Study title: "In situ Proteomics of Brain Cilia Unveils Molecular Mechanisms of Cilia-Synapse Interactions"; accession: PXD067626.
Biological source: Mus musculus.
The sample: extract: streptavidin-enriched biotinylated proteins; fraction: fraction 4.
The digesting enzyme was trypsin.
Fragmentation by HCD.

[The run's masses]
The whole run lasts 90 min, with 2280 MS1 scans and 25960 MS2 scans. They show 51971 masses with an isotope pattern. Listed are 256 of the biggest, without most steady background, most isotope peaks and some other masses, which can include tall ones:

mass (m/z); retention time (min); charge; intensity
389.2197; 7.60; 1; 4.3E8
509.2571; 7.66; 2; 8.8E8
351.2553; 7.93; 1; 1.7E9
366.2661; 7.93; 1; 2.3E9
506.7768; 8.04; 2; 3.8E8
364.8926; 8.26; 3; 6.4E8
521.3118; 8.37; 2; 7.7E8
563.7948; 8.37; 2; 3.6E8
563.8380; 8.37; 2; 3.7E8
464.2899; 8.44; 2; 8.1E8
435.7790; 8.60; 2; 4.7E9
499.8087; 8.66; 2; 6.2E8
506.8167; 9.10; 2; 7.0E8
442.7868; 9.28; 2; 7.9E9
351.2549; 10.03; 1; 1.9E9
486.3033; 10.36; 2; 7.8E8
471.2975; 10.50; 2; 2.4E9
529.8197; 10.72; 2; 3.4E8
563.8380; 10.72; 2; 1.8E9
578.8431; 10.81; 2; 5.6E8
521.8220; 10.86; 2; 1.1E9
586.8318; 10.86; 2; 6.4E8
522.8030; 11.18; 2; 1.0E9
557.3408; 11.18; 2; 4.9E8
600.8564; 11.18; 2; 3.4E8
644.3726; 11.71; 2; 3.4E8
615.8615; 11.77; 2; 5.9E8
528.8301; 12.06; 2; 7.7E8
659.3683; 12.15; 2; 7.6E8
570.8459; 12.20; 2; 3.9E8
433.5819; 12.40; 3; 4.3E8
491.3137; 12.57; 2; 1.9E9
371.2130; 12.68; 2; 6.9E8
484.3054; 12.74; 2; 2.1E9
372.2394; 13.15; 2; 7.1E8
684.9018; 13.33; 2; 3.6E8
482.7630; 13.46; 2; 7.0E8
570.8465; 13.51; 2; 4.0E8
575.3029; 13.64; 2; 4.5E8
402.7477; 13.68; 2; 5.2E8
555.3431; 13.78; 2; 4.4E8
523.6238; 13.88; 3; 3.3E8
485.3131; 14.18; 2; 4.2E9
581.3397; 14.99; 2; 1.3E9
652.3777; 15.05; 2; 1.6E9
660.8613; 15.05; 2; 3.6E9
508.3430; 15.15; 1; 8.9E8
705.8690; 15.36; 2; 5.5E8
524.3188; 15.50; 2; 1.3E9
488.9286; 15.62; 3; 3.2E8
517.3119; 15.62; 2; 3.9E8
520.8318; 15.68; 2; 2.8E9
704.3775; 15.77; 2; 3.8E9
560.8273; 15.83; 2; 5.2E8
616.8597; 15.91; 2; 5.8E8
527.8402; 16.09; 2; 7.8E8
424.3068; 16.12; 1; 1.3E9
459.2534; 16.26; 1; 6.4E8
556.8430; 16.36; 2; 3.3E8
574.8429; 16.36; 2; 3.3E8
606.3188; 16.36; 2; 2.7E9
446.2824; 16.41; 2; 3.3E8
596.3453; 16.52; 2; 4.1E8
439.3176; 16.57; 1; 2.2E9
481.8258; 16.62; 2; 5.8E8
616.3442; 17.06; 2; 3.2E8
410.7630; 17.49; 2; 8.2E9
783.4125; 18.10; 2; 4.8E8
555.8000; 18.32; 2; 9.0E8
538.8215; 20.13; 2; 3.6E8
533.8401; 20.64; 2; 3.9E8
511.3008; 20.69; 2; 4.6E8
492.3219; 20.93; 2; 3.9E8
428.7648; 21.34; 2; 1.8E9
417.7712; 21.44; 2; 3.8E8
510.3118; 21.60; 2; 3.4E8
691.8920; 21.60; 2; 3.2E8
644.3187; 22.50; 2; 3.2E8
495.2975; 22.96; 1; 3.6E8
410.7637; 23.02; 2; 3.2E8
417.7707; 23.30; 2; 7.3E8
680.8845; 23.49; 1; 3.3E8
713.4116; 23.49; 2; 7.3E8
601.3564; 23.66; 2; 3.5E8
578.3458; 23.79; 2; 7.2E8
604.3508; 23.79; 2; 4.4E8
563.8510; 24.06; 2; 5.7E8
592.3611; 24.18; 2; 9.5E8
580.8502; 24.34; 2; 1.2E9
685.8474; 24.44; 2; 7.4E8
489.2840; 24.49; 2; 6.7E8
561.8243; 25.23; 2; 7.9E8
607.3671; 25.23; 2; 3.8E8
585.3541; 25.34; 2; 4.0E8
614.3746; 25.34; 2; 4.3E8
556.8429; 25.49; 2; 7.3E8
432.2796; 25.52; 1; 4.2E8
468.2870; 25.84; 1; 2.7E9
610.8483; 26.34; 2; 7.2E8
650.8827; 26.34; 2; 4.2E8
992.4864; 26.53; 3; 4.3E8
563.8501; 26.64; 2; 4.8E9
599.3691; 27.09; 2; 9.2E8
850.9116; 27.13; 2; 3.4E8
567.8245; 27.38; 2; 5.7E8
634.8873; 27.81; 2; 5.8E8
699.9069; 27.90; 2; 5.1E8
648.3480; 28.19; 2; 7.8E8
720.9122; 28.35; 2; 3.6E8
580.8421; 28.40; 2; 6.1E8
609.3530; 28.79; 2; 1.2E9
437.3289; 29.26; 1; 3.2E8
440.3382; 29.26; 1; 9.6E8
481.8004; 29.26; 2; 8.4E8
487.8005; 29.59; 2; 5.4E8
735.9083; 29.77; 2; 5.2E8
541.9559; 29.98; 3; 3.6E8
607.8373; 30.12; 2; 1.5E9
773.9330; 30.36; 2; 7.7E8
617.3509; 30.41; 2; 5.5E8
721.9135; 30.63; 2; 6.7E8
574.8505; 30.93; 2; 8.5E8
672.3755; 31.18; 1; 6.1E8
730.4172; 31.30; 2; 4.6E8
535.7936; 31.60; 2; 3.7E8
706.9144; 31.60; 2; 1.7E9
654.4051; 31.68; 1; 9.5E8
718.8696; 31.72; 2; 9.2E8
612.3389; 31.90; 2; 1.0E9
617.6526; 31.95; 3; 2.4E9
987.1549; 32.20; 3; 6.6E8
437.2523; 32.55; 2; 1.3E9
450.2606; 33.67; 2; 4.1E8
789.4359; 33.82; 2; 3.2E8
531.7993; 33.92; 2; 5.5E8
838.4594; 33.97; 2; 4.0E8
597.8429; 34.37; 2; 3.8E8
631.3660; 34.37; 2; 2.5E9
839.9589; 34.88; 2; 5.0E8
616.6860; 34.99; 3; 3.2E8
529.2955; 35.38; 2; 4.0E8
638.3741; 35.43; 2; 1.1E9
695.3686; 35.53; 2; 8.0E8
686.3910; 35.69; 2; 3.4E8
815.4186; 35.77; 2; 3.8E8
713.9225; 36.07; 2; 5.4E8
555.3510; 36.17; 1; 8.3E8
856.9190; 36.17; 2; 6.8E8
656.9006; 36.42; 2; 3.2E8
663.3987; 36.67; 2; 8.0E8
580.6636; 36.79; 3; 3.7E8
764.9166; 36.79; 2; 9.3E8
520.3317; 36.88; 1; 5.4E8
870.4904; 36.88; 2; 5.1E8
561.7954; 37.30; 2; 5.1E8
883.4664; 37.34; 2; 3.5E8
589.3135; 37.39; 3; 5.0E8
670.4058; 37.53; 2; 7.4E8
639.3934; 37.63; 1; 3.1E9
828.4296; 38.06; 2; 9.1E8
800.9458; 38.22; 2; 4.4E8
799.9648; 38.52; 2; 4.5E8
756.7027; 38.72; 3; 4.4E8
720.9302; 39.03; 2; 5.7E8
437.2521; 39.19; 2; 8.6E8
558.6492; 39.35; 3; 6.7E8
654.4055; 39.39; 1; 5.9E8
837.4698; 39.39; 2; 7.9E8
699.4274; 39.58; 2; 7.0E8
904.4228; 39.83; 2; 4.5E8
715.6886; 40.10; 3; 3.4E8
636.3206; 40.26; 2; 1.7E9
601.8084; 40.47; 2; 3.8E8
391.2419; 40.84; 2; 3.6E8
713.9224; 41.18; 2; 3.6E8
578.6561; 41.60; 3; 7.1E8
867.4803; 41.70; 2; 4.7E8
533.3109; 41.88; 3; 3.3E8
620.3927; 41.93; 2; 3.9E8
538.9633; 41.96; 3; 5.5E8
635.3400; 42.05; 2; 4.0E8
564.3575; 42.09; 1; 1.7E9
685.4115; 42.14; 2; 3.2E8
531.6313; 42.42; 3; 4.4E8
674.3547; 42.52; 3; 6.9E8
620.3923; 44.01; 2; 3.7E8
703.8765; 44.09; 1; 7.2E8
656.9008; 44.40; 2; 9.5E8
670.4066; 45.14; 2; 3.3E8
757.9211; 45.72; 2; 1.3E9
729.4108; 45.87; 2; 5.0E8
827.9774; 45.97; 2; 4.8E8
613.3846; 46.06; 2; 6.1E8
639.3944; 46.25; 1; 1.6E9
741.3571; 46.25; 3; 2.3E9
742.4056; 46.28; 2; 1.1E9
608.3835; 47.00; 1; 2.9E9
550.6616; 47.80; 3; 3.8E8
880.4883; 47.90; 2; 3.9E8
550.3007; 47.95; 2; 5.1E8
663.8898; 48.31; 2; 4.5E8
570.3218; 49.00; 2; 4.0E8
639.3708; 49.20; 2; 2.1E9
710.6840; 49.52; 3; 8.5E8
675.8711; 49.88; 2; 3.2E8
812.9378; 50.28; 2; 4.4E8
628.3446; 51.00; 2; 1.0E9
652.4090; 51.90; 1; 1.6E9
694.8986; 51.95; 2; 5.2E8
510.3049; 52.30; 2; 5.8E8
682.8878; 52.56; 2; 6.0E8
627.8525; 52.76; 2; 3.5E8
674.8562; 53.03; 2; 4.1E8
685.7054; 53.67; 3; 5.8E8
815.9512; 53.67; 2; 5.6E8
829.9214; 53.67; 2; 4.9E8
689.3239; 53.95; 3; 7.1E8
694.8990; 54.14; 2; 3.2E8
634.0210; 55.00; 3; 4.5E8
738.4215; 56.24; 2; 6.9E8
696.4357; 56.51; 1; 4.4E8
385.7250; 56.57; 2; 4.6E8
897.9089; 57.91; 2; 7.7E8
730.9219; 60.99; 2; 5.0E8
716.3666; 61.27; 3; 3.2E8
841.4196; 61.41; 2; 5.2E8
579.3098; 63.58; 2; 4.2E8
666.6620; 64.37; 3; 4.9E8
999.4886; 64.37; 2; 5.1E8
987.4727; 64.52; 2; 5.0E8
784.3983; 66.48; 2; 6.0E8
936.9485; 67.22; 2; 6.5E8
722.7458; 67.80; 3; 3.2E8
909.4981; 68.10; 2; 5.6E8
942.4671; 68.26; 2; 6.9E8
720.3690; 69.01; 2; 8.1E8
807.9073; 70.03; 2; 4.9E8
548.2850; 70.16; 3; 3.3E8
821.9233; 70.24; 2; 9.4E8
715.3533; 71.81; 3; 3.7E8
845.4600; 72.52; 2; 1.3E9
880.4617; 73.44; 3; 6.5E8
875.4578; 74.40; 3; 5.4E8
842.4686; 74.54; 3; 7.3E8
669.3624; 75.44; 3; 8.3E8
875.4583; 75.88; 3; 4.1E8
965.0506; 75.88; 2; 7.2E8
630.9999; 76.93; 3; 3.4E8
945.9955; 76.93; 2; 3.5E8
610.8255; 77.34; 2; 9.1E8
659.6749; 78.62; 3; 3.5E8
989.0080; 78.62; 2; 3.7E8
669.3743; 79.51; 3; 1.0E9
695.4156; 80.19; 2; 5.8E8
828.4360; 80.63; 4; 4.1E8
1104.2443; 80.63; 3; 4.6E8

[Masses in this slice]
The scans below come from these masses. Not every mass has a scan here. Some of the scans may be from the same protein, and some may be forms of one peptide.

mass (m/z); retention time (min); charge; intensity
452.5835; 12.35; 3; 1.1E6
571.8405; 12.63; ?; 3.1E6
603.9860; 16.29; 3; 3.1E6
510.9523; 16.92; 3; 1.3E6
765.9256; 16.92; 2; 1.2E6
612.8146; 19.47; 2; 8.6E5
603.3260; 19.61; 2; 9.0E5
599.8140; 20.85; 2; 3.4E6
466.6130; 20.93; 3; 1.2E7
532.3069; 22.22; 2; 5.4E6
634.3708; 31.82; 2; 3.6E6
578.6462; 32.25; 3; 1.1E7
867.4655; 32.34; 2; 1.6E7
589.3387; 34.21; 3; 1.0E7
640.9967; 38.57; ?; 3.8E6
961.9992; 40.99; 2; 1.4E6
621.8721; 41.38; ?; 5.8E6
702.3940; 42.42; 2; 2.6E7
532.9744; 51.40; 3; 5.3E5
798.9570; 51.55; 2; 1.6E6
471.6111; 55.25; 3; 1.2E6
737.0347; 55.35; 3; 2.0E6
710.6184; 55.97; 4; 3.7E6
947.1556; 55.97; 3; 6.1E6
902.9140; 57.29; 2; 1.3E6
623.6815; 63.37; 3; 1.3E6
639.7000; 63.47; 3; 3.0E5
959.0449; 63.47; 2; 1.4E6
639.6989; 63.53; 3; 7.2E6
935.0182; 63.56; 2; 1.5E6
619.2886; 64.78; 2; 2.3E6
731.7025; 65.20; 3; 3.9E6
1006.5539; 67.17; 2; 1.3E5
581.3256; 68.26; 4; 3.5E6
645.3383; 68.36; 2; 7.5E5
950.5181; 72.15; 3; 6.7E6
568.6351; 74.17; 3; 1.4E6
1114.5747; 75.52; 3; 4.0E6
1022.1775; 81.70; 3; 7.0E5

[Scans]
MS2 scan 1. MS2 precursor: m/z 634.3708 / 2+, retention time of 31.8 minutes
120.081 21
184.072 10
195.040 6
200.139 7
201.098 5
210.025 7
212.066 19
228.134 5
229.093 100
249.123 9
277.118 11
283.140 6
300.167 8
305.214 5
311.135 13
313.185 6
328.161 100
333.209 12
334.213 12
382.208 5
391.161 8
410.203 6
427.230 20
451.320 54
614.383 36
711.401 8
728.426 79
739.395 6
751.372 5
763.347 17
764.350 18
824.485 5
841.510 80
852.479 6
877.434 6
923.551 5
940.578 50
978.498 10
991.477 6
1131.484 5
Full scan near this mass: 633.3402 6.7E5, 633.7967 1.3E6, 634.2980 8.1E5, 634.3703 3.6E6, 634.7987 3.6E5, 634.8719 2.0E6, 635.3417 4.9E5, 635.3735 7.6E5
Assignment: NNVVINYK[+304.2071]
How sure: firm
Source protein: Pre-mRNA-processing-splicing factor 8 (Prpf8, Q99PV0)
Assigned peaks: 200.14: internal IN-CO, 201.10: a2, 212.07: b2-NH3, 228.13: internal IN, 229.09: b2, 300.17: a3, 305.21: cleaved tag, 311.14: b3-NH3, 313.19: internal NVV, 328.16: b3, 410.20: b4-NH3, 427.23: b4, 451.32: y1, 614.38: y2, 711.40: y3-NH3, 728.43: y3, 824.49: y4-NH3, 841.51: y4, 923.55: y5-NH3, 940.58: y5

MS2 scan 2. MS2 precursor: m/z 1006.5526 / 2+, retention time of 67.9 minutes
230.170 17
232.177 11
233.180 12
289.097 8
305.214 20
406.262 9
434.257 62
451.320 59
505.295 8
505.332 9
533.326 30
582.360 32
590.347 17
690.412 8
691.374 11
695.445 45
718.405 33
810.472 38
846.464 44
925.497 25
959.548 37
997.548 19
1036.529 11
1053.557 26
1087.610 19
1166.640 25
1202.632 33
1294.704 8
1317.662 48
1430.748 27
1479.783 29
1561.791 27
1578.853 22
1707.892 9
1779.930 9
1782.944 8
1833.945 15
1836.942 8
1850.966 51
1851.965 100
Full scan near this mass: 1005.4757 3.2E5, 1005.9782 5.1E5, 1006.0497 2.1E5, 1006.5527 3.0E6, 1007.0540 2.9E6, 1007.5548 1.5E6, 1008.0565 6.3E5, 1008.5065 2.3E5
Assignment: [+304.2071]-EVGQQLQDDLMK[+304.2071]
How sure: firm
Source protein: SLIT-ROBO Rho GTPase-activating protein 2 (Srgap2, Q91Z67)
Assigned peaks: 305.21: cleaved tag, 406.26: a1, 434.26: b1, 451.32: y1, 505.33: a2, 533.33: b2, 582.36: y2, 590.35: b3, 690.41: a4, 695.45: y3, 718.41: b4, 810.47: y4, 846.46: b5, 925.50: y5, 959.55: b6, 997.55: parent-H2O^2, 1036.53: y6-NH3, 1053.56: y6, 1087.61: b7, 1166.64: y7, 1202.63: b8, 1294.70: y8, 1317.66: b9, 1430.75: b10, 1479.78: y10, 1561.79: b11, 1578.85: y11

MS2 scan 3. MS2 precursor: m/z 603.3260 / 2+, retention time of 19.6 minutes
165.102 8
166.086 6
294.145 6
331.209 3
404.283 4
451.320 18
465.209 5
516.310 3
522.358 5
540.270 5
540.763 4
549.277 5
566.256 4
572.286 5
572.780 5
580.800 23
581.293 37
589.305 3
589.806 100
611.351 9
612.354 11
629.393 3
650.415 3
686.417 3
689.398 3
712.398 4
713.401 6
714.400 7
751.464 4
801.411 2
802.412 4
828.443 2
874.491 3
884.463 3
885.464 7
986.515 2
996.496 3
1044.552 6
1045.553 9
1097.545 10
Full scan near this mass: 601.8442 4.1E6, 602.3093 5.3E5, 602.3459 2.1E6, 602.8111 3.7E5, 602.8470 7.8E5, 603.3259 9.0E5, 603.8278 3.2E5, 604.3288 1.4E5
Assignment: [+304.2071]-GPGLGSTQGQ
How sure: tentative
Source protein: Transcriptional activator protein Pur-alpha (Pura, P42669), if the peptide is right
Assigned peaks: 516.31: b3, 629.39: b4, 686.42: b5, 874.49: b7

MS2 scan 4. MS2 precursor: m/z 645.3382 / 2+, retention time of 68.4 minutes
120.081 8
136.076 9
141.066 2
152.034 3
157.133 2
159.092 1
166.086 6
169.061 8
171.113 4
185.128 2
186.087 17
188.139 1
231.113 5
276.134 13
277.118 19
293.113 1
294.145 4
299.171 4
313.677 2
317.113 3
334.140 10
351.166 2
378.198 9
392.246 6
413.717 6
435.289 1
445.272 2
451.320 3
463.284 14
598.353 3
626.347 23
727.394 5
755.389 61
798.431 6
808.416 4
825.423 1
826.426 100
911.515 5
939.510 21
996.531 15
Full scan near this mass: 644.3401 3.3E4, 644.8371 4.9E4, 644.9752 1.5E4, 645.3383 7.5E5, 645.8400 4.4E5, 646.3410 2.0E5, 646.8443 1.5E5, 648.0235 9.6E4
Assignment: [+304.2071]-SAYEALGQF
How sure: firm
Source protein: Importin-4 (Ipo4, Q8VI75)
Assigned peaks: 120.08: immonium F, 136.08: immonium Y, 157.13: internal AL-CO, 166.09: y1, 171.11: internal LG, 185.13: internal AL, 186.09: internal GQ, 276.13: y2-H2O, 277.12: y2-NH3, 293.11: internal YE, 294.15: y2, 299.17: internal LGQ, 334.14: y3-NH3, 351.17: y3, 392.25: b1, 435.29: a2, 445.27: b2-H2O, 463.28: b2, 598.35: a3, 626.35: b3, 727.39: a4, 755.39: b4, 798.43: a5, 808.42: b5-H2O, 826.43: b5, 911.52: a6, 939.51: b6, 996.53: b7

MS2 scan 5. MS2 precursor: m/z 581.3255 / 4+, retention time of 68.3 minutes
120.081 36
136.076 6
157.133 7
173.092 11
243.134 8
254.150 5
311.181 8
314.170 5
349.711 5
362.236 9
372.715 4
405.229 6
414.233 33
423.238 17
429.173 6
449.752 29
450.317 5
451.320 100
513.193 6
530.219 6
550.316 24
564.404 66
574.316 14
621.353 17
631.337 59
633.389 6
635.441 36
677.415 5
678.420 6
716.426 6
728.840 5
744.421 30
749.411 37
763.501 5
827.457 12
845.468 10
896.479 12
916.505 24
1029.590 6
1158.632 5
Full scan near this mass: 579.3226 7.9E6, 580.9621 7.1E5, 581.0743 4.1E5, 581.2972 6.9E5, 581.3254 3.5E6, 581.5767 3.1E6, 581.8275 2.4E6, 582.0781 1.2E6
Assignment: [+304.2071]-GPDGLTALEATDNQAIK[+304.2071]
How sure: firm
Source protein: Myotrophin (Mtpn, P62774)
Assigned peaks: 173.09: internal TA, 243.13: internal LE, 314.17: internal ALE, 362.24: b1, 429.17: internal DNQA, 451.32: y1, 564.40: y2, 574.32: b3, 631.34: b4, 635.44: y3, 716.43: a5, 744.42: b5, 763.50: y4, 827.46: b6-H2O, 845.47: b6, 916.51: b7, 1029.59: b8, 1158.63: b9

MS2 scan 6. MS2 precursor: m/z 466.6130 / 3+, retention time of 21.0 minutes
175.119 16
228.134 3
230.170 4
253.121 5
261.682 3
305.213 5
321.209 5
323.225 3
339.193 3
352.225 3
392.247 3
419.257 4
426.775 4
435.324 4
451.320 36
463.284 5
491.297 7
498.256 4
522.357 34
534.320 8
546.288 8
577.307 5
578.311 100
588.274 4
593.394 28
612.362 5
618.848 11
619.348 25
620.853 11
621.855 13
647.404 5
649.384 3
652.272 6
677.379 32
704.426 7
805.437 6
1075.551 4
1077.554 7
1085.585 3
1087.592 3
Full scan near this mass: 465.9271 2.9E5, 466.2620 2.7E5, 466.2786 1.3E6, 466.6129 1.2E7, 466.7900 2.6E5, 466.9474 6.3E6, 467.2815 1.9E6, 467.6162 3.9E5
Assignment: [+304.2071]-SADVQAAK[+304.2071]
How sure: firm
Source protein: Cytochrome b-c1 complex subunit 2, mitochondrial (Uqcrc2, Q9DB77)
Assigned peaks: 228.13: internal VQ, 261.68: y2^2, 305.21: cleaved tag, 392.25: b1, 451.32: y1, 463.28: b2, 522.36: y2, 578.31: b3, 593.39: y3, 649.38: a4, 677.38: b4, 704.43: y4-NH3, 805.44: b5

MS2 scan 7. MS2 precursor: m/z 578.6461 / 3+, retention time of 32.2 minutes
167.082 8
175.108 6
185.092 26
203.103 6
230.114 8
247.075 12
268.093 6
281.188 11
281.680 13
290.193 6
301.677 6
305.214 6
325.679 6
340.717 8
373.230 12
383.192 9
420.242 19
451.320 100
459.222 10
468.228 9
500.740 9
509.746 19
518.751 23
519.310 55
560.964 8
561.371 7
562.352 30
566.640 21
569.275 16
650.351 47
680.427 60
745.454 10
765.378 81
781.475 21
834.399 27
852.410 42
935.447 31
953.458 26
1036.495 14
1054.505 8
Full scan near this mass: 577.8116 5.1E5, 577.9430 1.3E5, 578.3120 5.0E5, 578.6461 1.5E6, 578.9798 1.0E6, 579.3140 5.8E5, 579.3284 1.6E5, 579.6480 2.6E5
Assignment: [+304.2071]-DVMDSTTTQK[+304.2071]
How sure: firm
Source protein: Pre-mRNA-processing-splicing factor 8 (Prpf8, Q99PV0)
Assigned peaks: 175.11: internal TT-CO, 185.09: internal TT-H2O, 203.10: internal TT, 230.11: internal TQ, 247.08: internal MD, 281.68: y2-NH3^2, 290.19: y2^2, 305.21: cleaved tag, 340.72: y3^2, 420.24: b1, 451.32: y1, 519.31: b2, 561.37: y2-H2O, 562.35: y2-NH3, 650.35: b3, 680.43: y3, 765.38: b4, 781.48: y4, 834.40: b5-H2O, 852.41: b5, 935.45: b6-H2O, 953.46: b6, 1036.50: b7-H2O, 1054.51: b7

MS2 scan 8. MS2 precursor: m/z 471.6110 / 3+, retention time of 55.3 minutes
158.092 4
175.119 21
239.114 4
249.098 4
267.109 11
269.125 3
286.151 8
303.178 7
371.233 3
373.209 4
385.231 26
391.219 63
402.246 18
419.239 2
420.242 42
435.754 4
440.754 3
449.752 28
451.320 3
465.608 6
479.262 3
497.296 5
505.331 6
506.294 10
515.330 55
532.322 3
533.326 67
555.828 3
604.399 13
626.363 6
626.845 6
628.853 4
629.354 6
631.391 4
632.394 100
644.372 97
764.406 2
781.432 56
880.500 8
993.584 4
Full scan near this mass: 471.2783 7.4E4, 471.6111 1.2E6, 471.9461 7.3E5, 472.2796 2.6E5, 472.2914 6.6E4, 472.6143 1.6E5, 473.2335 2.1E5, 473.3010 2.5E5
Assignment: [+304.2071]-DLVHELVQR
How sure: firm
Source protein: Tumor necrosis factor alpha-induced protein 8-like protein 3 (Tnfaip8l3, Q3TBL6)
Assigned peaks: 158.09: y1-NH3, 175.12: y1, 239.11: internal HE-CO, 249.10: internal HE-H2O, 267.11: internal HE, 286.15: y2-NH3, 303.18: y2, 385.23: b4^2, 391.22: y6^2, 402.25: y3, 420.24: b1, 440.75: y7^2, 449.75: b5^2, 465.61: parent-H2O^3, 479.26: internal LVHE, 497.30: y8^2, 505.33: a2, 506.29: b6^2, 515.33: y4, 533.33: b2, 555.83: b7^2, 604.40: a3, 626.36: y5-H2O, 632.39: b3, 644.37: y5, 764.41: y6-NH3, 781.43: y6, 880.50: y7, 993.58: y8

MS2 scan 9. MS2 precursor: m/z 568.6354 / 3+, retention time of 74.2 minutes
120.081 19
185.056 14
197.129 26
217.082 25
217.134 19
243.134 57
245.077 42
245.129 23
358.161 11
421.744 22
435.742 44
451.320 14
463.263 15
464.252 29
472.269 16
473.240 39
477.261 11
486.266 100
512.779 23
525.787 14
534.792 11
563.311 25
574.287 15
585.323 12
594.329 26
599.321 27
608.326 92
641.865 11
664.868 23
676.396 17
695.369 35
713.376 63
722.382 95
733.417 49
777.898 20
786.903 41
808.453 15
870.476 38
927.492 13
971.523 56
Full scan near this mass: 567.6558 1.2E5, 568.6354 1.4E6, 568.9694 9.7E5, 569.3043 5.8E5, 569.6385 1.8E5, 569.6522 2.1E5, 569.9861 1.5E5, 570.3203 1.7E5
Assignment: [+304.2071]-SGNLGHTPFLDEL
How sure: firm
Source protein: Cytochrome b-c1 complex subunit 2, mitochondrial (Uqcrc2, Q9DB77)
Assigned peaks: 120.08: immonium F, 217.08: internal DE-CO, 217.13: internal PF-CO, 243.13: y2-H2O, 245.08: internal DE, 245.13: internal PF, 358.16: y3-H2O, 435.74: b6^2, 473.24: internal PFLD, 477.26: b7-H2O^2, 486.27: b7^2, 525.79: b8-H2O^2, 534.79: b8^2, 563.31: b3, 599.32: b9-H2O^2, 608.33: b9^2, 664.87: b10^2, 676.40: b4, 713.38: b11-H2O^2, 722.38: b11^2, 733.42: b5, 777.90: b12-H2O^2, 786.90: b12^2, 870.48: b6, 971.52: b7

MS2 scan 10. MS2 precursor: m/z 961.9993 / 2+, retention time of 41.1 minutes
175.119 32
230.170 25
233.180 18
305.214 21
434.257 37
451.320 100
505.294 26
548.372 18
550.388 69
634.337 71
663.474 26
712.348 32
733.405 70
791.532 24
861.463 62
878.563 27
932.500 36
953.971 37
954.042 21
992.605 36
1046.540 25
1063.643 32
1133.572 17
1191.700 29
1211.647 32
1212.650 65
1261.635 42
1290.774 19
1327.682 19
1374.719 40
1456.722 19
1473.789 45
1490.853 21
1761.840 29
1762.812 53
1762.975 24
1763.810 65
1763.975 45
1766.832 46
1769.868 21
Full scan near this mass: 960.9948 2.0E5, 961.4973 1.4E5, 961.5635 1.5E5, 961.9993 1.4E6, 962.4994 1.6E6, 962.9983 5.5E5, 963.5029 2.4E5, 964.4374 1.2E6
Assignment: [+304.2071]-YEDSNNLGTSHLLR
How sure: tentative
Source protein: Cytochrome b-c1 complex subunit 2, mitochondrial (Uqcrc2, Q9DB77), if the peptide is right
Assigned peaks: 175.12: y1, 305.21: cleaved tag, 712.35: b3, 1211.65: y11

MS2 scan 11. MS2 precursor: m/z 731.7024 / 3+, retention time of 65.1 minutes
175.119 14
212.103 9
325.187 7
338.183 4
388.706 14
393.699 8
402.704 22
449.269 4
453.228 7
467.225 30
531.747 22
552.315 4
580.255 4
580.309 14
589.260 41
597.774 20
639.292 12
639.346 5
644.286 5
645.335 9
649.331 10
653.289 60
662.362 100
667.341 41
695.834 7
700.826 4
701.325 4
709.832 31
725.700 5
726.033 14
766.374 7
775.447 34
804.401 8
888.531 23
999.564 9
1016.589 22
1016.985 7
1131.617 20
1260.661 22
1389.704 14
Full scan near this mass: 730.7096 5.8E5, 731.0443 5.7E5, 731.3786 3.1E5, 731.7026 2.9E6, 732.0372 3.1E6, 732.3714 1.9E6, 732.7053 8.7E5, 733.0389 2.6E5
Assignment: [+304.2071]-SGMSHEEDQLIPNLYR
How sure: firm
Source protein: Pre-mRNA-processing-splicing factor 8 (Prpf8, Q99PV0)
Assigned peaks: 175.12: y1, 212.10: internal PN, 325.19: internal IPN, 338.18: y2, 393.70: b5-H2O^2, 402.70: b5^2, 449.27: b2, 467.23: b6^2, 531.75: b7^2, 552.32: a3, 580.26: b8-H2O^2, 580.31: b3, 589.26: b8^2, 639.35: a4, 644.29: b9-H2O^2, 645.34: y5-NH3, 649.33: b4-H2O, 653.29: b9^2, 662.36: y5, 667.34: b4, 700.83: b10-H2O^2, 701.33: b10-NH3^2, 709.83: b10^2, 725.70: parent-H2O^3, 726.03: parent-NH3^3, 766.37: b11^2, 775.45: y6, 804.40: b5, 888.53: y7, 999.56: y8-NH3, 1016.59: y8, 1131.62: y9, 1260.66: y10, 1389.70: y11

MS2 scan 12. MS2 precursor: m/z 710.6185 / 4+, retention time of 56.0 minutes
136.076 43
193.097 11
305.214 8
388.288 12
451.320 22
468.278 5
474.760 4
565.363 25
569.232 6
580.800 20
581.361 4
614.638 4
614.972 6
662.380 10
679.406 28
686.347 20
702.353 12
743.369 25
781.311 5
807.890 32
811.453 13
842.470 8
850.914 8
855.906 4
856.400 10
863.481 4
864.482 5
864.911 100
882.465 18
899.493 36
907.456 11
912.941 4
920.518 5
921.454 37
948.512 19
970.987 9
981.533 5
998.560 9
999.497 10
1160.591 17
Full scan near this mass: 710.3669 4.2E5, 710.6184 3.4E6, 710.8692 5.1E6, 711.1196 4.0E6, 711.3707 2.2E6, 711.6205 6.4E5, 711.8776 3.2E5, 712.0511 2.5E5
Assignment: [+304.2071]-YLTEHPDPNNENIVGYNNK[+304.2071]
How sure: firm
Source protein: Pre-mRNA-processing-splicing factor 8 (Prpf8, Q99PV0)
Assigned peaks: 136.08: immonium Y, 305.21: cleaved tag, 451.32: y1, 468.28: b1, 474.76: b5^2, 565.36: y2, 569.23: internal PNNEN, 580.80: b7^2, 581.36: b2, 662.38: y3-NH3, 679.41: y3, 686.35: b9^2, 743.37: b10^2, 807.89: b11^2, 811.45: b4, 842.47: y4, 855.91: b12-H2O^2, 856.40: b12-NH3^2, 864.91: b12^2, 882.47: y5-NH3, 899.49: y5, 912.94: b13-NH3^2, 920.52: a5, 921.45: b13^2, 948.51: b5, 970.99: b14^2, 981.53: y6-NH3, 998.56: y6, 999.50: b15^2, 1160.59: b7

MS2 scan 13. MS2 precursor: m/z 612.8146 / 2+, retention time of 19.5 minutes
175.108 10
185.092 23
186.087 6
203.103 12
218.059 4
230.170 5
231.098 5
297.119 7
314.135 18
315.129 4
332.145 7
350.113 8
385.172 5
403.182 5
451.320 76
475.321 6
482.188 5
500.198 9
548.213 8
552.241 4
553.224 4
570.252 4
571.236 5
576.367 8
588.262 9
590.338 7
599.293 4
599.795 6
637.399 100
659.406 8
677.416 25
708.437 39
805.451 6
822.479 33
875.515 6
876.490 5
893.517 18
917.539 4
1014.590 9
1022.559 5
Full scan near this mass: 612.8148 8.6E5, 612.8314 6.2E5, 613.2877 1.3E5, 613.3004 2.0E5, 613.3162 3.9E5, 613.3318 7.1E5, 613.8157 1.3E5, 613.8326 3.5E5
Assignment: [+304.2071]-AVTTPTC[+57.0215]GN
How sure: tentative
Source protein: Coronin-7 (Coro7, Q9D2V7), if the peptide is right
Assigned peaks: 350.11: y3, 475.32: b2, 548.21: y5, 576.37: b3, 659.41: b4-H2O, 677.42: b4, 875.52: b6

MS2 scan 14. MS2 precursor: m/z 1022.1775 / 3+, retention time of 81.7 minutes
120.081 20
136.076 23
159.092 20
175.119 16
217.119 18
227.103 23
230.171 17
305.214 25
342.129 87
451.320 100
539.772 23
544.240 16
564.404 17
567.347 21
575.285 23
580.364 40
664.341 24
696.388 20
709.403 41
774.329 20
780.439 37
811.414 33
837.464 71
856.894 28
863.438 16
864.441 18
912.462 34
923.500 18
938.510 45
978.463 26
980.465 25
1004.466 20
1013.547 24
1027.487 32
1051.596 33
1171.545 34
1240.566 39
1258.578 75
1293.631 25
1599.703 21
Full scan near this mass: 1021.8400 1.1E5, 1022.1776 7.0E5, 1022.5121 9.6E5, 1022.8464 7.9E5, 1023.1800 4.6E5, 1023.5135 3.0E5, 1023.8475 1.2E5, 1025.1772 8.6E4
Assignment: [+304.2071]-YVEDTDGSSPEDLMAVLTGAEEK[+304.2071]
How sure: firm
Source protein: Reticulon-3 (Rtn3, Q9ES97)
Assigned peaks: 136.08: immonium Y, 227.10: internal PE, 305.21: cleaved tag, 342.13: internal PED, 451.32: y1, 567.35: b2, 580.36: y2, 696.39: b3, 709.40: y3, 780.44: y4, 811.41: b4, 837.46: y5, 912.46: b5, 938.51: y6, 1027.49: b6, 1051.60: y7, 1171.55: b8, 1240.57: b9-H2O, 1258.58: b9, 1599.70: b12

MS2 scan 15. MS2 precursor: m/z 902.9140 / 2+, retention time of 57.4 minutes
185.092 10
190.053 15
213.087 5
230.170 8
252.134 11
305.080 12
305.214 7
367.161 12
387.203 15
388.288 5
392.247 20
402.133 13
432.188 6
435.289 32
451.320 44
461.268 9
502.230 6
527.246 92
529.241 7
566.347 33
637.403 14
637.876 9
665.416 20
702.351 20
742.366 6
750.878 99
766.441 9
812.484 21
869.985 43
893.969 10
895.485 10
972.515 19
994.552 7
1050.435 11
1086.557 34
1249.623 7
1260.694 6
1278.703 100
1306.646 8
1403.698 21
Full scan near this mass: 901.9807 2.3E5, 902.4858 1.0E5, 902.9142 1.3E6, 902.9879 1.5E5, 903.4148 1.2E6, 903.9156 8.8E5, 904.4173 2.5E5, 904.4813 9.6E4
Assignment: [+42.0106]-M[+15.9949]DPPGYNC[+57.0215]FVDK[+304.2071]
How sure: firm
Source protein: TBC1 domain family member 24 (Tbc1d24, Q3UUG6)
Assigned peaks: 185.09: internal DP-CO, 190.05: b1, 213.09: internal DP, 252.13: internal PPG, 305.08: b2, 305.21: cleaved tag, 367.16: internal DPPG, 402.13: b3, 432.19: internal PGYN, 451.32: y1, 529.24: internal PPGYN, 566.35: y2, 665.42: y3, 702.35: y9^2, 742.37: y10-NH3^2, 750.88: y10^2, 812.48: y4, 972.52: y5, 1086.56: y6, 1249.62: y7, 1306.65: y8, 1403.70: y9

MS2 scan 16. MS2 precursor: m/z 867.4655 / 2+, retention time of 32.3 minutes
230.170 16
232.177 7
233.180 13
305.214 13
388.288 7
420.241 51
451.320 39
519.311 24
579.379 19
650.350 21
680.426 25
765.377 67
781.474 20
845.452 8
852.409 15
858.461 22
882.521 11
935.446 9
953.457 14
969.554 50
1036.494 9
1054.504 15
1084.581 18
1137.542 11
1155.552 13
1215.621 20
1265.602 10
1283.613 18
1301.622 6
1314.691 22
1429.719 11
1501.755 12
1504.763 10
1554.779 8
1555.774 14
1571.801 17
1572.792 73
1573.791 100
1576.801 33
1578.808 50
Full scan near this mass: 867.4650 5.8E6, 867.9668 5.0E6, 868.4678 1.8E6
The same neutral mass as scan 7, in a different charge state and at about the same time. The peaks in common include scan 7's b3, b4, b5, b6, b7, y1, y3 and y4.
Assignment: [+304.2071]-DVMDSTTTQK[+304.2071]
How sure: firm
Source protein: Pre-mRNA-processing-splicing factor 8 (Prpf8, Q99PV0)
Assigned peaks: 305.21: cleaved tag, 420.24: b1, 451.32: y1, 519.31: b2, 579.38: y2, 650.35: b3, 680.43: y3, 765.38: b4, 781.47: y4, 852.41: b5, 858.46: parent-H2O^2, 882.52: y5, 935.45: b6-H2O, 953.46: b6, 969.55: y6, 1036.49: b7-H2O, 1054.50: b7, 1084.58: y7, 1137.54: b8-H2O, 1155.55: b8, 1215.62: y8, 1265.60: b9-H2O, 1283.61: b9, 1314.69: y9

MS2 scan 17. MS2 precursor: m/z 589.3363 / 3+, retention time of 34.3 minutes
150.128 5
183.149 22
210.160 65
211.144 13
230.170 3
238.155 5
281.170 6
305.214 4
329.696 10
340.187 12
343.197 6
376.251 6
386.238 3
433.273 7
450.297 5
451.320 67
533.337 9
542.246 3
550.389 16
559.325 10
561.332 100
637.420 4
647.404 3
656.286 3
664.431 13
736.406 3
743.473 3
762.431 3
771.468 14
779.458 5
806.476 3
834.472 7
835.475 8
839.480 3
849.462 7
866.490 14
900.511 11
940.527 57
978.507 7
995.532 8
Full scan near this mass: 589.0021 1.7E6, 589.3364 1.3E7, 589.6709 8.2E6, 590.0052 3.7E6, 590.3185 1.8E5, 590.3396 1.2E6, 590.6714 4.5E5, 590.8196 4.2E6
Assignment: [+304.2071]-AGQPLESDNVK[+304.2071]
How sure: firm
Source protein: TBC1 domain family member 24 (Tbc1d24, Q3UUG6)
Assigned peaks: 183.15: internal PL-CO, 211.14: internal PL, 305.21: cleaved tag, 340.19: internal PLE, 376.25: b1, 433.27: b2, 451.32: y1, 533.34: a3, 542.25: internal PLESD, 550.39: y2, 561.33: b3, 647.40: y3-NH3, 656.29: internal PLESDN, 664.43: y3, 743.47: a5, 762.43: y4-NH3, 771.47: b5, 779.46: y4, 849.46: y5-NH3, 866.49: y5, 900.51: b6, 978.51: y6-NH3, 995.53: y6

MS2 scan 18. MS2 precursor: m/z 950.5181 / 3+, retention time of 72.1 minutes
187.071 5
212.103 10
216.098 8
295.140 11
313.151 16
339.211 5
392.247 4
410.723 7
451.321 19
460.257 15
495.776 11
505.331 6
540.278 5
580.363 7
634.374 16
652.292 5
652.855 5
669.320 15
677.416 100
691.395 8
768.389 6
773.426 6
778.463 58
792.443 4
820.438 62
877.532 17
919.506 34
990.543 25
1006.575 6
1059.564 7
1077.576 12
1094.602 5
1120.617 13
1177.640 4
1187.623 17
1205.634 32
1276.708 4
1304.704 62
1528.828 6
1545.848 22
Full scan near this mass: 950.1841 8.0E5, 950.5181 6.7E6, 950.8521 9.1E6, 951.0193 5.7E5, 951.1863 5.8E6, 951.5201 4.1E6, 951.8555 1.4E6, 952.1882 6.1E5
Assignment: [+304.2071]-SLEGEVASQVPNTLNEVTPEK[+304.2071]
How sure: firm
Source protein: Reticulon-3 (Rtn3, Q9ES97)
Assigned peaks: 187.07: internal EG, 212.10: internal PN, 216.10: internal SQ, 295.14: internal PNT-H2O, 313.15: internal PNT, 339.21: y3^2, 392.25: b1, 451.32: y1, 505.33: b2, 540.28: internal PNTLN, 580.36: y2, 634.37: b3, 669.32: internal PNTLNE, 677.42: y3, 691.40: b4, 773.43: y11^2, 778.46: y4, 792.44: a5, 820.44: b5, 877.53: y5, 919.51: b6, 990.54: b7, 1006.58: y6, 1059.56: b8-H2O, 1077.58: b8, 1120.62: y7, 1177.64: a9, 1187.62: b9-H2O, 1205.63: b9, 1276.71: a10, 1304.70: b10, 1528.83: y11-NH3, 1545.85: y11

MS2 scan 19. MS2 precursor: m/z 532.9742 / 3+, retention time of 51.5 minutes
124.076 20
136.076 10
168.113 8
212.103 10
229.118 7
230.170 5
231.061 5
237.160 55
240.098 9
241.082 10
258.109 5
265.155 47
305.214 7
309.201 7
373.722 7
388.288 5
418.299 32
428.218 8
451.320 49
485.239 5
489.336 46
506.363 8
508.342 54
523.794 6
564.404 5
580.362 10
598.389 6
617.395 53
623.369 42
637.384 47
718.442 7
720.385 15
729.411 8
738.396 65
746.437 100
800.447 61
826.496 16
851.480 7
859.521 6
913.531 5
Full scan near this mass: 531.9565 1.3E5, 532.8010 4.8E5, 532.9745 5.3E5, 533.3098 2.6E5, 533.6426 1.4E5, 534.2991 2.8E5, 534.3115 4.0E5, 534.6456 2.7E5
Assignment: [+304.2071]-LAQELDDGK[+304.2071]
How sure: firm
Source protein: Phosphoacetylglucosamine mutase (Pgm3, Q9CYR6)
Assigned peaks: 229.12: internal LD, 231.06: internal DD, 240.10: internal QE-H2O, 258.11: internal QE, 305.21: cleaved tag, 418.30: b1, 451.32: y1, 489.34: b2, 508.34: y2, 617.40: b3, 623.37: y3, 718.44: a4, 720.39: y4-H2O, 729.41: b4-NH3, 738.40: y4, 746.44: b4, 851.48: y5, 859.52: b5

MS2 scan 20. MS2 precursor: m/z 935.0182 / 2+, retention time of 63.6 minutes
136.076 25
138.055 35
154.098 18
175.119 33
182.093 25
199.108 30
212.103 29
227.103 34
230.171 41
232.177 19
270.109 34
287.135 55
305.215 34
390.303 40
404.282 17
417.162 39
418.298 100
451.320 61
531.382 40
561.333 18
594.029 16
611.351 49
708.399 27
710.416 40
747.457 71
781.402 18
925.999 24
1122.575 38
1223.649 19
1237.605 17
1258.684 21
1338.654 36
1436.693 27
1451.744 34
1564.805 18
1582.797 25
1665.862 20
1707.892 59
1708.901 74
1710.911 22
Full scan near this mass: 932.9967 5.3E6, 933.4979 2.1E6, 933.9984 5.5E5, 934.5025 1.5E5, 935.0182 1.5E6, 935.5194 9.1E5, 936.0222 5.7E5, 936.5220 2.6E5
Assignment: [+304.2071]-ILTDADPEVC[+57.0215]K[+304.2071]
How sure: firm
Source protein: NCK-interacting protein with SH3 domain (Nckipsd, Q9ESJ4)
Assigned peaks: 199.11: internal PE-CO, 227.10: internal PE, 305.22: cleaved tag, 390.30: a1, 418.30: b1, 451.32: y1, 531.38: b2, 611.35: y2, 710.42: y3, 747.46: b4, 1122.58: y7, 1237.61: y8, 1258.68: b9, 1338.65: y9, 1451.74: y10

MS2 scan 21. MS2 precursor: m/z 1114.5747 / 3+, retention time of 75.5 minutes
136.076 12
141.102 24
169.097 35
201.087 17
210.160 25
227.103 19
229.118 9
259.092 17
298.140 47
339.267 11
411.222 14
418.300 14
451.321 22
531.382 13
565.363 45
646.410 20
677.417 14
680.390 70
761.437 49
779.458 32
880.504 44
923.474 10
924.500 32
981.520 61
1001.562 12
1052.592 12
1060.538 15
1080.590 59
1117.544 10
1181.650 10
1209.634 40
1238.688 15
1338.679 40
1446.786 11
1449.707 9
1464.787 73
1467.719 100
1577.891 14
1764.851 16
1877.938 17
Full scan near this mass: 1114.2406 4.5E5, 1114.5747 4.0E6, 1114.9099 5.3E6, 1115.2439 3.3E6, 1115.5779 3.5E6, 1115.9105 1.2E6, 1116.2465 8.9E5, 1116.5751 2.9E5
Assignment: [+304.2071]-LIDDYGVEEEPAELPEGTSLTVDNK[+304.2071]
How sure: firm
Source protein: Transcriptional activator protein Pur-alpha (Pura, P42669)
Assigned peaks: 136.08: immonium Y, 141.10: internal PA-CO, 169.10: internal PA, 201.09: internal AE, 227.10: internal EP, 229.12: internal ID, 259.09: internal EE, 298.14: internal EPA, 411.22: internal PAEL, 418.30: b1, 451.32: y1, 531.38: b2, 565.36: y2, 646.41: b3, 680.39: y3, 761.44: b4, 779.46: y4, 880.50: y5, 924.50: b5, 981.52: b6, 1052.59: a7, 1080.59: b7, 1209.63: b8, 1238.69: y9, 1338.68: b9, 1446.79: y11-H2O, 1449.71: b10-H2O, 1464.79: y11, 1467.72: b10, 1764.85: b13, 1877.94: b14

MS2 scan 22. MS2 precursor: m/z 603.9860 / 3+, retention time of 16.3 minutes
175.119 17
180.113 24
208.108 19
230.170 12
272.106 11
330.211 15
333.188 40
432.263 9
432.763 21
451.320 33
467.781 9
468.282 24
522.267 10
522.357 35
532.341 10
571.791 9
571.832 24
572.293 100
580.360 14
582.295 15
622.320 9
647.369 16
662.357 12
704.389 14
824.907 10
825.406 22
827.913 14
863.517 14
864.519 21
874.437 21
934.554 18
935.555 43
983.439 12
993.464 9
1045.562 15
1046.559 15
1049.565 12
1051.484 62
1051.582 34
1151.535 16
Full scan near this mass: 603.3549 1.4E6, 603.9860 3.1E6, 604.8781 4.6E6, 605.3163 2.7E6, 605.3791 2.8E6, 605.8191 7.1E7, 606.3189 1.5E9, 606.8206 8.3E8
Assignment: [+304.2071]-NLN[+0.9840]GC[+57.0215]ETGHAK[+304.2071]
How sure: firm
Source protein: ADP-ribose glycohydrolase MACROD2 (Macrod2, Q3UYG8)
Assigned peaks: 330.21: y3^2, 451.32: y1, 522.36: y2, 532.34: b2, 582.30: y8^2, 647.37: b3, 704.39: b4, 993.46: b6, 1151.54: b8

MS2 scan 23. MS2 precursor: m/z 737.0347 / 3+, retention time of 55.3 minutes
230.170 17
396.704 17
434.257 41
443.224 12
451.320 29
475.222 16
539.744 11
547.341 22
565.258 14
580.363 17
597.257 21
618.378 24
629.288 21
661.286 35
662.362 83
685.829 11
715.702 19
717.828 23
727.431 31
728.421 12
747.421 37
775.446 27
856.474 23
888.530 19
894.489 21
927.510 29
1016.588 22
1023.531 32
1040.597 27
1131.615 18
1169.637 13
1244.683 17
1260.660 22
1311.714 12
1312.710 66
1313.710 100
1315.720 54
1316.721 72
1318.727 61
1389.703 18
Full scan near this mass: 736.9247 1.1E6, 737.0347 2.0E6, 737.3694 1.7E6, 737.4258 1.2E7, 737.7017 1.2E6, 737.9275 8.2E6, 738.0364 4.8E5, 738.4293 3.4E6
Against scan 11, this peptide measures about 16.00 Da heavier. Shared peaks include that scan's y5, y6, y7, y8, y9, y10 and y11. Shifted by that mass, divided by the ion's charge: that scan's b6^2 to 475.22, b7^2 to 539.74, b8^2 to 597.26, b9^2 to 661.29, b10^2 to 717.83.
Assignment: [+304.2071]-SGM[+15.9949]SHEEDQLIPNLYR
How sure: good
Source protein: Pre-mRNA-processing-splicing factor 8 (Prpf8, Q99PV0)
Assigned peaks: 475.22: b6^2, 539.74: b7^2, 597.26: b8^2, 661.29: b9^2, 662.36: y5, 715.70: parent-CH4SO^3, 717.83: b10^2, 775.45: y6, 888.53: y7, 1016.59: y8, 1131.62: y9, 1260.66: y10, 1389.70: y11

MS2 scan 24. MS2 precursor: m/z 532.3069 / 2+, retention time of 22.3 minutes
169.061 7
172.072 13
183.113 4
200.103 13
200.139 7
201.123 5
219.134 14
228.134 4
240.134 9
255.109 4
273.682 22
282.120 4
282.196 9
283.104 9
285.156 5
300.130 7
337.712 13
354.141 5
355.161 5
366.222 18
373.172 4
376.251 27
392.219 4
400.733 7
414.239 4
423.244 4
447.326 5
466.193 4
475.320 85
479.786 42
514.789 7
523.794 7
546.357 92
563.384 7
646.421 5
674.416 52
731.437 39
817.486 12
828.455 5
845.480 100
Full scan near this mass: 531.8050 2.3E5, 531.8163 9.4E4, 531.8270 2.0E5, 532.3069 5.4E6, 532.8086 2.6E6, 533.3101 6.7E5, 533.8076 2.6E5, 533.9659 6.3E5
Assignment: [+304.2071]-AVAQGNLS
How sure: firm
Source protein: Cytochrome b-c1 complex subunit 2, mitochondrial (Uqcrc2, Q9DB77)
Assigned peaks: 172.07: internal GN, 200.10: internal AQ, 200.14: internal NL-CO, 201.12: y2-H2O, 219.13: y2, 228.13: internal NL, 285.16: internal GNL, 300.13: internal QGN, 373.17: y4-NH3, 376.25: b1, 447.33: a2, 475.32: b2, 523.79: parent-NH3^2, 546.36: b3, 646.42: a4, 674.42: b4, 731.44: b5, 817.49: a6, 828.46: b6-NH3, 845.48: b6

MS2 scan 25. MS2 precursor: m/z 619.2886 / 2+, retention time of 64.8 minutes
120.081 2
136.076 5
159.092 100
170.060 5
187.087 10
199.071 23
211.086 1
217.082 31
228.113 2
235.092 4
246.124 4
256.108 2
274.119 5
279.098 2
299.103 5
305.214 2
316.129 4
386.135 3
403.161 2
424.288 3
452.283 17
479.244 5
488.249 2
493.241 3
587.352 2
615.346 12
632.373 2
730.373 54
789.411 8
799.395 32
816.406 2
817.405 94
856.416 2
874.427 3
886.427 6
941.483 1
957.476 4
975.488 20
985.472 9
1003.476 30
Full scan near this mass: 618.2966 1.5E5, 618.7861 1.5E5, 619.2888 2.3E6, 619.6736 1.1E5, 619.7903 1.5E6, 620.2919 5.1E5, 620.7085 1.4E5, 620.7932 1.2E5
Assignment: [+304.2071]-FYDSWES
How sure: good
Source protein: Serine/threonine-protein kinase WNK1 (Wnk1, P83741) (or a close relative)
Assigned peaks: 120.08: immonium F, 136.08: immonium Y, 159.09: immonium W, 217.08: y2-H2O, 235.09: y2, 246.12: internal SW-CO, 256.11: internal SW-H2O, 274.12: internal SW, 279.10: internal YD, 305.21: cleaved tag, 316.13: internal WE, 403.16: y3-H2O, 424.29: a1, 452.28: b1, 587.35: a2, 615.35: b2, 730.37: b3, 789.41: a4, 799.40: b4-H2O, 817.41: b4, 975.49: a5, 985.47: b5-H2O, 1003.48: b5

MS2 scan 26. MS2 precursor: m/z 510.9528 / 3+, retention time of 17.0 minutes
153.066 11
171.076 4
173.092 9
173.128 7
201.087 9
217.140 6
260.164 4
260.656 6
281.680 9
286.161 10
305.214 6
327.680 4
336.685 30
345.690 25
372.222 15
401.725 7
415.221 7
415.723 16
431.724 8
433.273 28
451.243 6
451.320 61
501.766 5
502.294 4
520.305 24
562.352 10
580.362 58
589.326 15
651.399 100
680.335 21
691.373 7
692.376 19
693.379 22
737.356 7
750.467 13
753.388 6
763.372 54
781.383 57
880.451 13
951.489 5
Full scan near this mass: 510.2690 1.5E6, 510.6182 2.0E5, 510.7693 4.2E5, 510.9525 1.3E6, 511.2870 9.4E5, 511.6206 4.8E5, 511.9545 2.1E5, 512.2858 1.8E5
Assignment: [+304.2071]-QSC[+57.0215]TVAEK[+304.2071]
How sure: firm
Source protein: Importin-4 (Ipo4, Q8VI75)
Assigned peaks: 173.09: internal AE-CO, 201.09: internal AE, 281.68: y2-H2O^2, 305.21: cleaved tag, 433.27: b1, 451.32: y1, 502.29: b2-H2O, 520.31: b2, 562.35: y2-H2O, 580.36: y2, 651.40: y3, 680.34: b3, 750.47: y4, 753.39: a4, 763.37: b4-H2O, 781.38: b4, 880.45: b5, 951.49: b6

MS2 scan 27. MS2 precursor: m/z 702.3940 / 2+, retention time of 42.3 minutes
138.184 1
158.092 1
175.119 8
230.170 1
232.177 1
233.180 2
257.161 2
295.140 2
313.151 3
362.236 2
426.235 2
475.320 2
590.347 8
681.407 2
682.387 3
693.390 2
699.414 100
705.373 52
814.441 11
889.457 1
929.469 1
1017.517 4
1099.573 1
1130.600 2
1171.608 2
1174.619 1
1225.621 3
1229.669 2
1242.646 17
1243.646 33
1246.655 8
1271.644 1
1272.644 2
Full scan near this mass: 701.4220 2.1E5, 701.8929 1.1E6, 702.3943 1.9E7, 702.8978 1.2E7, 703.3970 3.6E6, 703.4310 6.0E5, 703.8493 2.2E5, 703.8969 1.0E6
Assignment: [+304.2071]-GLDDPSQIVR
How sure: firm
Source protein: Importin-4 (Ipo4, Q8VI75)
Assigned peaks: 158.09: y1-NH3, 175.12: y1, 257.16: y2-NH3, 295.14: internal PSQ-H2O, 313.15: internal PSQ, 362.24: b1, 426.24: internal PSQI, 475.32: b2, 590.35: b3, 681.41: y6-H2O, 682.39: y6-NH3, 693.39: parent-H2O^2, 699.41: y6, 705.37: b4, 814.44: y7, 889.46: b6, 929.47: y8, 1017.52: b7, 1130.60: b8, 1229.67: b9

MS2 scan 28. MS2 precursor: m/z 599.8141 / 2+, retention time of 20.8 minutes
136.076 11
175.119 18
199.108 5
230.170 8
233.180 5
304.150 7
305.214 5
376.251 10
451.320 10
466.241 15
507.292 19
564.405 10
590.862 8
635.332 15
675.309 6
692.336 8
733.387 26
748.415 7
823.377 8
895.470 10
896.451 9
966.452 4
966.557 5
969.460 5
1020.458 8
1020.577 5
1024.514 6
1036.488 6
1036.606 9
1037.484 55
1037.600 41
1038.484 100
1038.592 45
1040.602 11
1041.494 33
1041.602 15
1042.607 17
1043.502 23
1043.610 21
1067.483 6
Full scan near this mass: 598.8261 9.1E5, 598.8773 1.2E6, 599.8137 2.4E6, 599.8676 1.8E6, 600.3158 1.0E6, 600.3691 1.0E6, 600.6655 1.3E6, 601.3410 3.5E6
Assignment: [+304.2071]-AMPEYQR
How sure: good
Source protein: AMP deaminase 3 (Ampd3, O08739)
Assigned peaks: 136.08: immonium Y, 175.12: y1, 305.21: cleaved tag, 376.25: b1, 466.24: y3, 507.29: b2, 675.31: y5-NH3, 692.34: y5, 733.39: b4, 823.38: y6, 896.45: b5, 1024.51: b6

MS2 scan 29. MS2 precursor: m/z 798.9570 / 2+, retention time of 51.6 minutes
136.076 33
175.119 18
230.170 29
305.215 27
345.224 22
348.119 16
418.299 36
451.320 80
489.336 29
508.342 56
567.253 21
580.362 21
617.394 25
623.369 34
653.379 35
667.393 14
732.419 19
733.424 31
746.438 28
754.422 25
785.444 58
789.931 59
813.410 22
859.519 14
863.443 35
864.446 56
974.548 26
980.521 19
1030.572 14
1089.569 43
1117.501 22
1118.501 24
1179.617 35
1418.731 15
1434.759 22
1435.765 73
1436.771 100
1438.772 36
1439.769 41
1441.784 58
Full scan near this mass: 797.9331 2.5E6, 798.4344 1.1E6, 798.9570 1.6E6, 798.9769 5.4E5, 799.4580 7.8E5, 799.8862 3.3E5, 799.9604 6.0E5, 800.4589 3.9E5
Same neutral mass as scan 19, at another charge and at about the same time. Recurring here: that scan's b1, b2, b3, b4, b5, y1, y2 and y3.
Assignment: [+304.2071]-LAQELDDGK[+304.2071]
How sure: firm
Source protein: Phosphoacetylglucosamine mutase (Pgm3, Q9CYR6)
Assigned peaks: 305.22: cleaved tag, 418.30: b1, 451.32: y1, 489.34: b2, 508.34: y2, 617.39: b3, 623.37: y3, 746.44: b4, 859.52: b5, 974.55: b6, 980.52: y6, 1089.57: b7, 1179.62: y8

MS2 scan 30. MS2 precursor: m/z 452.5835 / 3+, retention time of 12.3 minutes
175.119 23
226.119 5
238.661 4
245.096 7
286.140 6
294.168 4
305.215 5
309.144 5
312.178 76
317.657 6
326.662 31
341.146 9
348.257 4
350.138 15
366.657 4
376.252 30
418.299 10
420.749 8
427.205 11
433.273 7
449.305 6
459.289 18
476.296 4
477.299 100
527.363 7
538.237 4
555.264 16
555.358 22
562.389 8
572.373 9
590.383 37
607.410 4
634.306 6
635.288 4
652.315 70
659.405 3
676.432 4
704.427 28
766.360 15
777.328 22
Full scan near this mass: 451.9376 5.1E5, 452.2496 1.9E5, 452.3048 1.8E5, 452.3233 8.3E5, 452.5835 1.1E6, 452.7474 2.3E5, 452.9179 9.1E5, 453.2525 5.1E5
Assignment: [+304.2071]-ATINPQDHR
How sure: firm
Source protein: AMP deaminase 3 (Ampd3, O08739)
Assigned peaks: 175.12: y1, 226.12: internal PQ, 294.17: y2-H2O, 305.22: cleaved tag, 312.18: y2, 317.66: y5-H2O^2, 326.66: y5^2, 341.15: internal PQD, 348.26: a1, 376.25: b1, 427.21: y3, 449.31: a2, 459.29: b2-H2O, 477.30: b2, 538.24: y4-NH3, 555.26: y4, 562.39: a3, 572.37: b3-H2O, 590.38: b3, 634.31: y5-H2O, 635.29: y5-NH3, 652.32: y5, 676.43: a4, 704.43: b4, 766.36: y6

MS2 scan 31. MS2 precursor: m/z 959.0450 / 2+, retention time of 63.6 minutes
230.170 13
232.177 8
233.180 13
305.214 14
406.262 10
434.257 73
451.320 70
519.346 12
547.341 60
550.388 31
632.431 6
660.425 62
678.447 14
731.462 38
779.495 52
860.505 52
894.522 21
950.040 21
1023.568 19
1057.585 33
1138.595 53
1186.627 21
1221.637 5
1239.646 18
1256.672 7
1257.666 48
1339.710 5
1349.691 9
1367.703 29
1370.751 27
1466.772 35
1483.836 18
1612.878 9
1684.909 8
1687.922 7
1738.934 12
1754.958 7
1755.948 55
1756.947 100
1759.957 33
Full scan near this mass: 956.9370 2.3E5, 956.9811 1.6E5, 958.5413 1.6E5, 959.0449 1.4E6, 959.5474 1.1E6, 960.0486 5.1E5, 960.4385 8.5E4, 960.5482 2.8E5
Assignment: [+304.2071]-EIIAEYDTQVK[+304.2071]
How sure: firm
Source protein: SLIT-ROBO Rho GTPase-activating protein 2 (Srgap2, Q91Z67)
Assigned peaks: 305.21: cleaved tag, 406.26: a1, 434.26: b1, 451.32: y1, 519.35: a2, 547.34: b2, 550.39: y2, 632.43: a3, 660.43: b3, 678.45: y3, 731.46: b4, 779.50: y4, 860.51: b5, 894.52: y5, 950.04: parent-H2O^2, 1023.57: b6, 1057.59: y6, 1138.60: b7, 1186.63: y7, 1221.64: b8-H2O, 1239.65: b8, 1257.67: y8, 1339.71: a9, 1349.69: b9-H2O, 1367.70: b9, 1370.75: y9, 1466.77: b10, 1483.84: y10

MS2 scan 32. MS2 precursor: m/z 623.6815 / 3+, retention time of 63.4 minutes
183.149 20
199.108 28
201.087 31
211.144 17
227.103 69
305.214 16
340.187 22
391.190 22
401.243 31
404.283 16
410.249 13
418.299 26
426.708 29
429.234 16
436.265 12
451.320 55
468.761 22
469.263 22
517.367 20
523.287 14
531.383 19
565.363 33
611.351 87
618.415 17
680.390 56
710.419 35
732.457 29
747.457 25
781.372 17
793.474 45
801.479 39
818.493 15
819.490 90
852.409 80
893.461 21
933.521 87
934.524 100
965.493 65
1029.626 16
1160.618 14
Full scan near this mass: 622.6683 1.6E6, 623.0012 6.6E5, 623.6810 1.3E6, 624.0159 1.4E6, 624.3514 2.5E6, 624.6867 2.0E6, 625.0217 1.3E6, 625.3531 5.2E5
The same neutral mass as scan 20, in a different charge state and at about the same time. Shared peaks include that scan's b1, b2, b4, y1, y2 and y3.
Assignment: [+304.2071]-ILTDADPEVC[+57.0215]K[+304.2071]
How sure: firm
Source protein: NCK-interacting protein with SH3 domain (Nckipsd, Q9ESJ4)
Assigned peaks: 305.21: cleaved tag, 418.30: b1, 451.32: y1, 468.76: y5^2, 469.26: y5^2 isotope, 531.38: b2, 611.35: y2, 710.42: y3, 747.46: b4, 818.49: b5, 933.52: b6, 934.52: b6 isotope

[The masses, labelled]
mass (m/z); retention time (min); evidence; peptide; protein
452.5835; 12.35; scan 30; [+304.2071]-ATINPQDHR; Ampd3
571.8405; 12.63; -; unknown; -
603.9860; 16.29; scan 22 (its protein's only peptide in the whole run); [+304.2071]-NLN[+0.9840]GC[+57.0215]ETGHAK[+304.2071]; Macrod2 (rests on one peptide)
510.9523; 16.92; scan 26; [+304.2071]-QSC[+57.0215]TVAEK[+304.2071]; Ipo4
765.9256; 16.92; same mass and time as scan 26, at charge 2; [+304.2071]-QSC[+57.0215]TVAEK[+304.2071]; Ipo4
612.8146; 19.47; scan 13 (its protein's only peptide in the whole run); [+304.2071]-AVTTPTC[+57.0215]GN (uncertain); Coro7, if the peptide is right (rests on one peptide)
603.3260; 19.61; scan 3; [+304.2071]-GPGLGSTQGQ (uncertain); Pura, if the peptide is right
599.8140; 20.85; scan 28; [+304.2071]-AMPEYQR; Ampd3
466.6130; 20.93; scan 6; [+304.2071]-SADVQAAK[+304.2071]; Uqcrc2
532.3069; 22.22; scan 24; [+304.2071]-AVAQGNLS; Uqcrc2
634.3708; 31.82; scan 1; NNVVINYK[+304.2071]; Prpf8
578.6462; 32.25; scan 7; [+304.2071]-DVMDSTTTQK[+304.2071]; Prpf8
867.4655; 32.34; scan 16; [+304.2071]-DVMDSTTTQK[+304.2071]; Prpf8
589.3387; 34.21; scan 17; [+304.2071]-AGQPLESDNVK[+304.2071]; Tbc1d24
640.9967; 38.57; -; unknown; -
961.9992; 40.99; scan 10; [+304.2071]-YEDSNNLGTSHLLR (uncertain); Uqcrc2, if the peptide is right
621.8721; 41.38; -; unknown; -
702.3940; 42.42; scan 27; [+304.2071]-GLDDPSQIVR; Ipo4
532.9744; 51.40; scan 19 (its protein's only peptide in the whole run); [+304.2071]-LAQELDDGK[+304.2071]; Pgm3 (rests on one peptide)
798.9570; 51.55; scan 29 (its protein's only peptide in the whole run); [+304.2071]-LAQELDDGK[+304.2071]; Pgm3 (rests on one peptide)
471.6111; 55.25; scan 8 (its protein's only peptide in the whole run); [+304.2071]-DLVHELVQR; Tnfaip8l3 (rests on one peptide)
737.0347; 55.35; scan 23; [+304.2071]-SGM[+15.9949]SHEEDQLIPNLYR; Prpf8
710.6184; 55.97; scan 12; [+304.2071]-YLTEHPDPNNENIVGYNNK[+304.2071]; Prpf8
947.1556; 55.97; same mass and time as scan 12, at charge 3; [+304.2071]-YLTEHPDPNNENIVGYNNK[+304.2071]; Prpf8
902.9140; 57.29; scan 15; [+42.0106]-M[+15.9949]DPPGYNC[+57.0215]FVDK[+304.2071]; Tbc1d24
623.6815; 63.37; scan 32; [+304.2071]-ILTDADPEVC[+57.0215]K[+304.2071]; Nckipsd
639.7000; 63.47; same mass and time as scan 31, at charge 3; [+304.2071]-EIIAEYDTQVK[+304.2071]; Srgap2
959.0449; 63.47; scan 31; [+304.2071]-EIIAEYDTQVK[+304.2071]; Srgap2
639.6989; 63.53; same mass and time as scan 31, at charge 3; [+304.2071]-EIIAEYDTQVK[+304.2071]; Srgap2
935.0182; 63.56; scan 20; [+304.2071]-ILTDADPEVC[+57.0215]K[+304.2071]; Nckipsd
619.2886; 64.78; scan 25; [+304.2071]-FYDSWES; Wnk1 (or a close relative)
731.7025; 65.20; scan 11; [+304.2071]-SGMSHEEDQLIPNLYR; Prpf8
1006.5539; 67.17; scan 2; [+304.2071]-EVGQQLQDDLMK[+304.2071]; Srgap2
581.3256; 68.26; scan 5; [+304.2071]-GPDGLTALEATDNQAIK[+304.2071]; Mtpn
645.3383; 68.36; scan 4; [+304.2071]-SAYEALGQF; Ipo4
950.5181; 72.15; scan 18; [+304.2071]-SLEGEVASQVPNTLNEVTPEK[+304.2071]; Rtn3
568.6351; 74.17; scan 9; [+304.2071]-SGNLGHTPFLDEL; Uqcrc2
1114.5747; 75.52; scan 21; [+304.2071]-LIDDYGVEEEPAELPEGTSLTVDNK[+304.2071]; Pura
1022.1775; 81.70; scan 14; [+304.2071]-YVEDTDGSSPEDLMAVLTGAEEK[+304.2071]; Rtn3

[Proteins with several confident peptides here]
- Scans 1, 7, 11, 12, 16 and 23: 4 peptides of Pre-mRNA-processing-splicing factor 8 (Prpf8, Q99PV0). These scans cover residues 1013-1020, 1113-1131, 1355-1370 and 1650-1659 of its 2335 residues.
- Scans 2 and 31: 2 peptides of SLIT-ROBO Rho GTPase-activating protein 2 (Srgap2, Q91Z67). These scans cover residues 12-22 and 144-155 of its 1071 residues.
- Scans 4, 26 and 27: 3 peptides of Importin-4 (Ipo4, Q8VI75). These scans cover residues 402-411, 717-725 and 869-876 of its 1082 residues.
- Scans 6, 9 and 24: 3 peptides of Cytochrome b-c1 complex subunit 2, mitochondrial (Uqcrc2, Q9DB77). These scans cover residues 360-375 and 441-453 of its 453 residues. Scan 10 may belong here too.
- Scans 14 and 18: 2 peptides of Reticulon-3 (Rtn3, Q9ES97). These scans cover residues 529-549 and 589-611 of its 964 residues.
- Scans 15 and 17: 2 peptides of TBC1 domain family member 24 (Tbc1d24, Q3UUG6). These scans cover residues 1-12 and 256-266 of its 561 residues.
- Scans 28 and 30: 2 peptides of AMP deaminase 3 (Ampd3, O08739). These scans cover residues 126-132 and 502-510 of its 766 residues.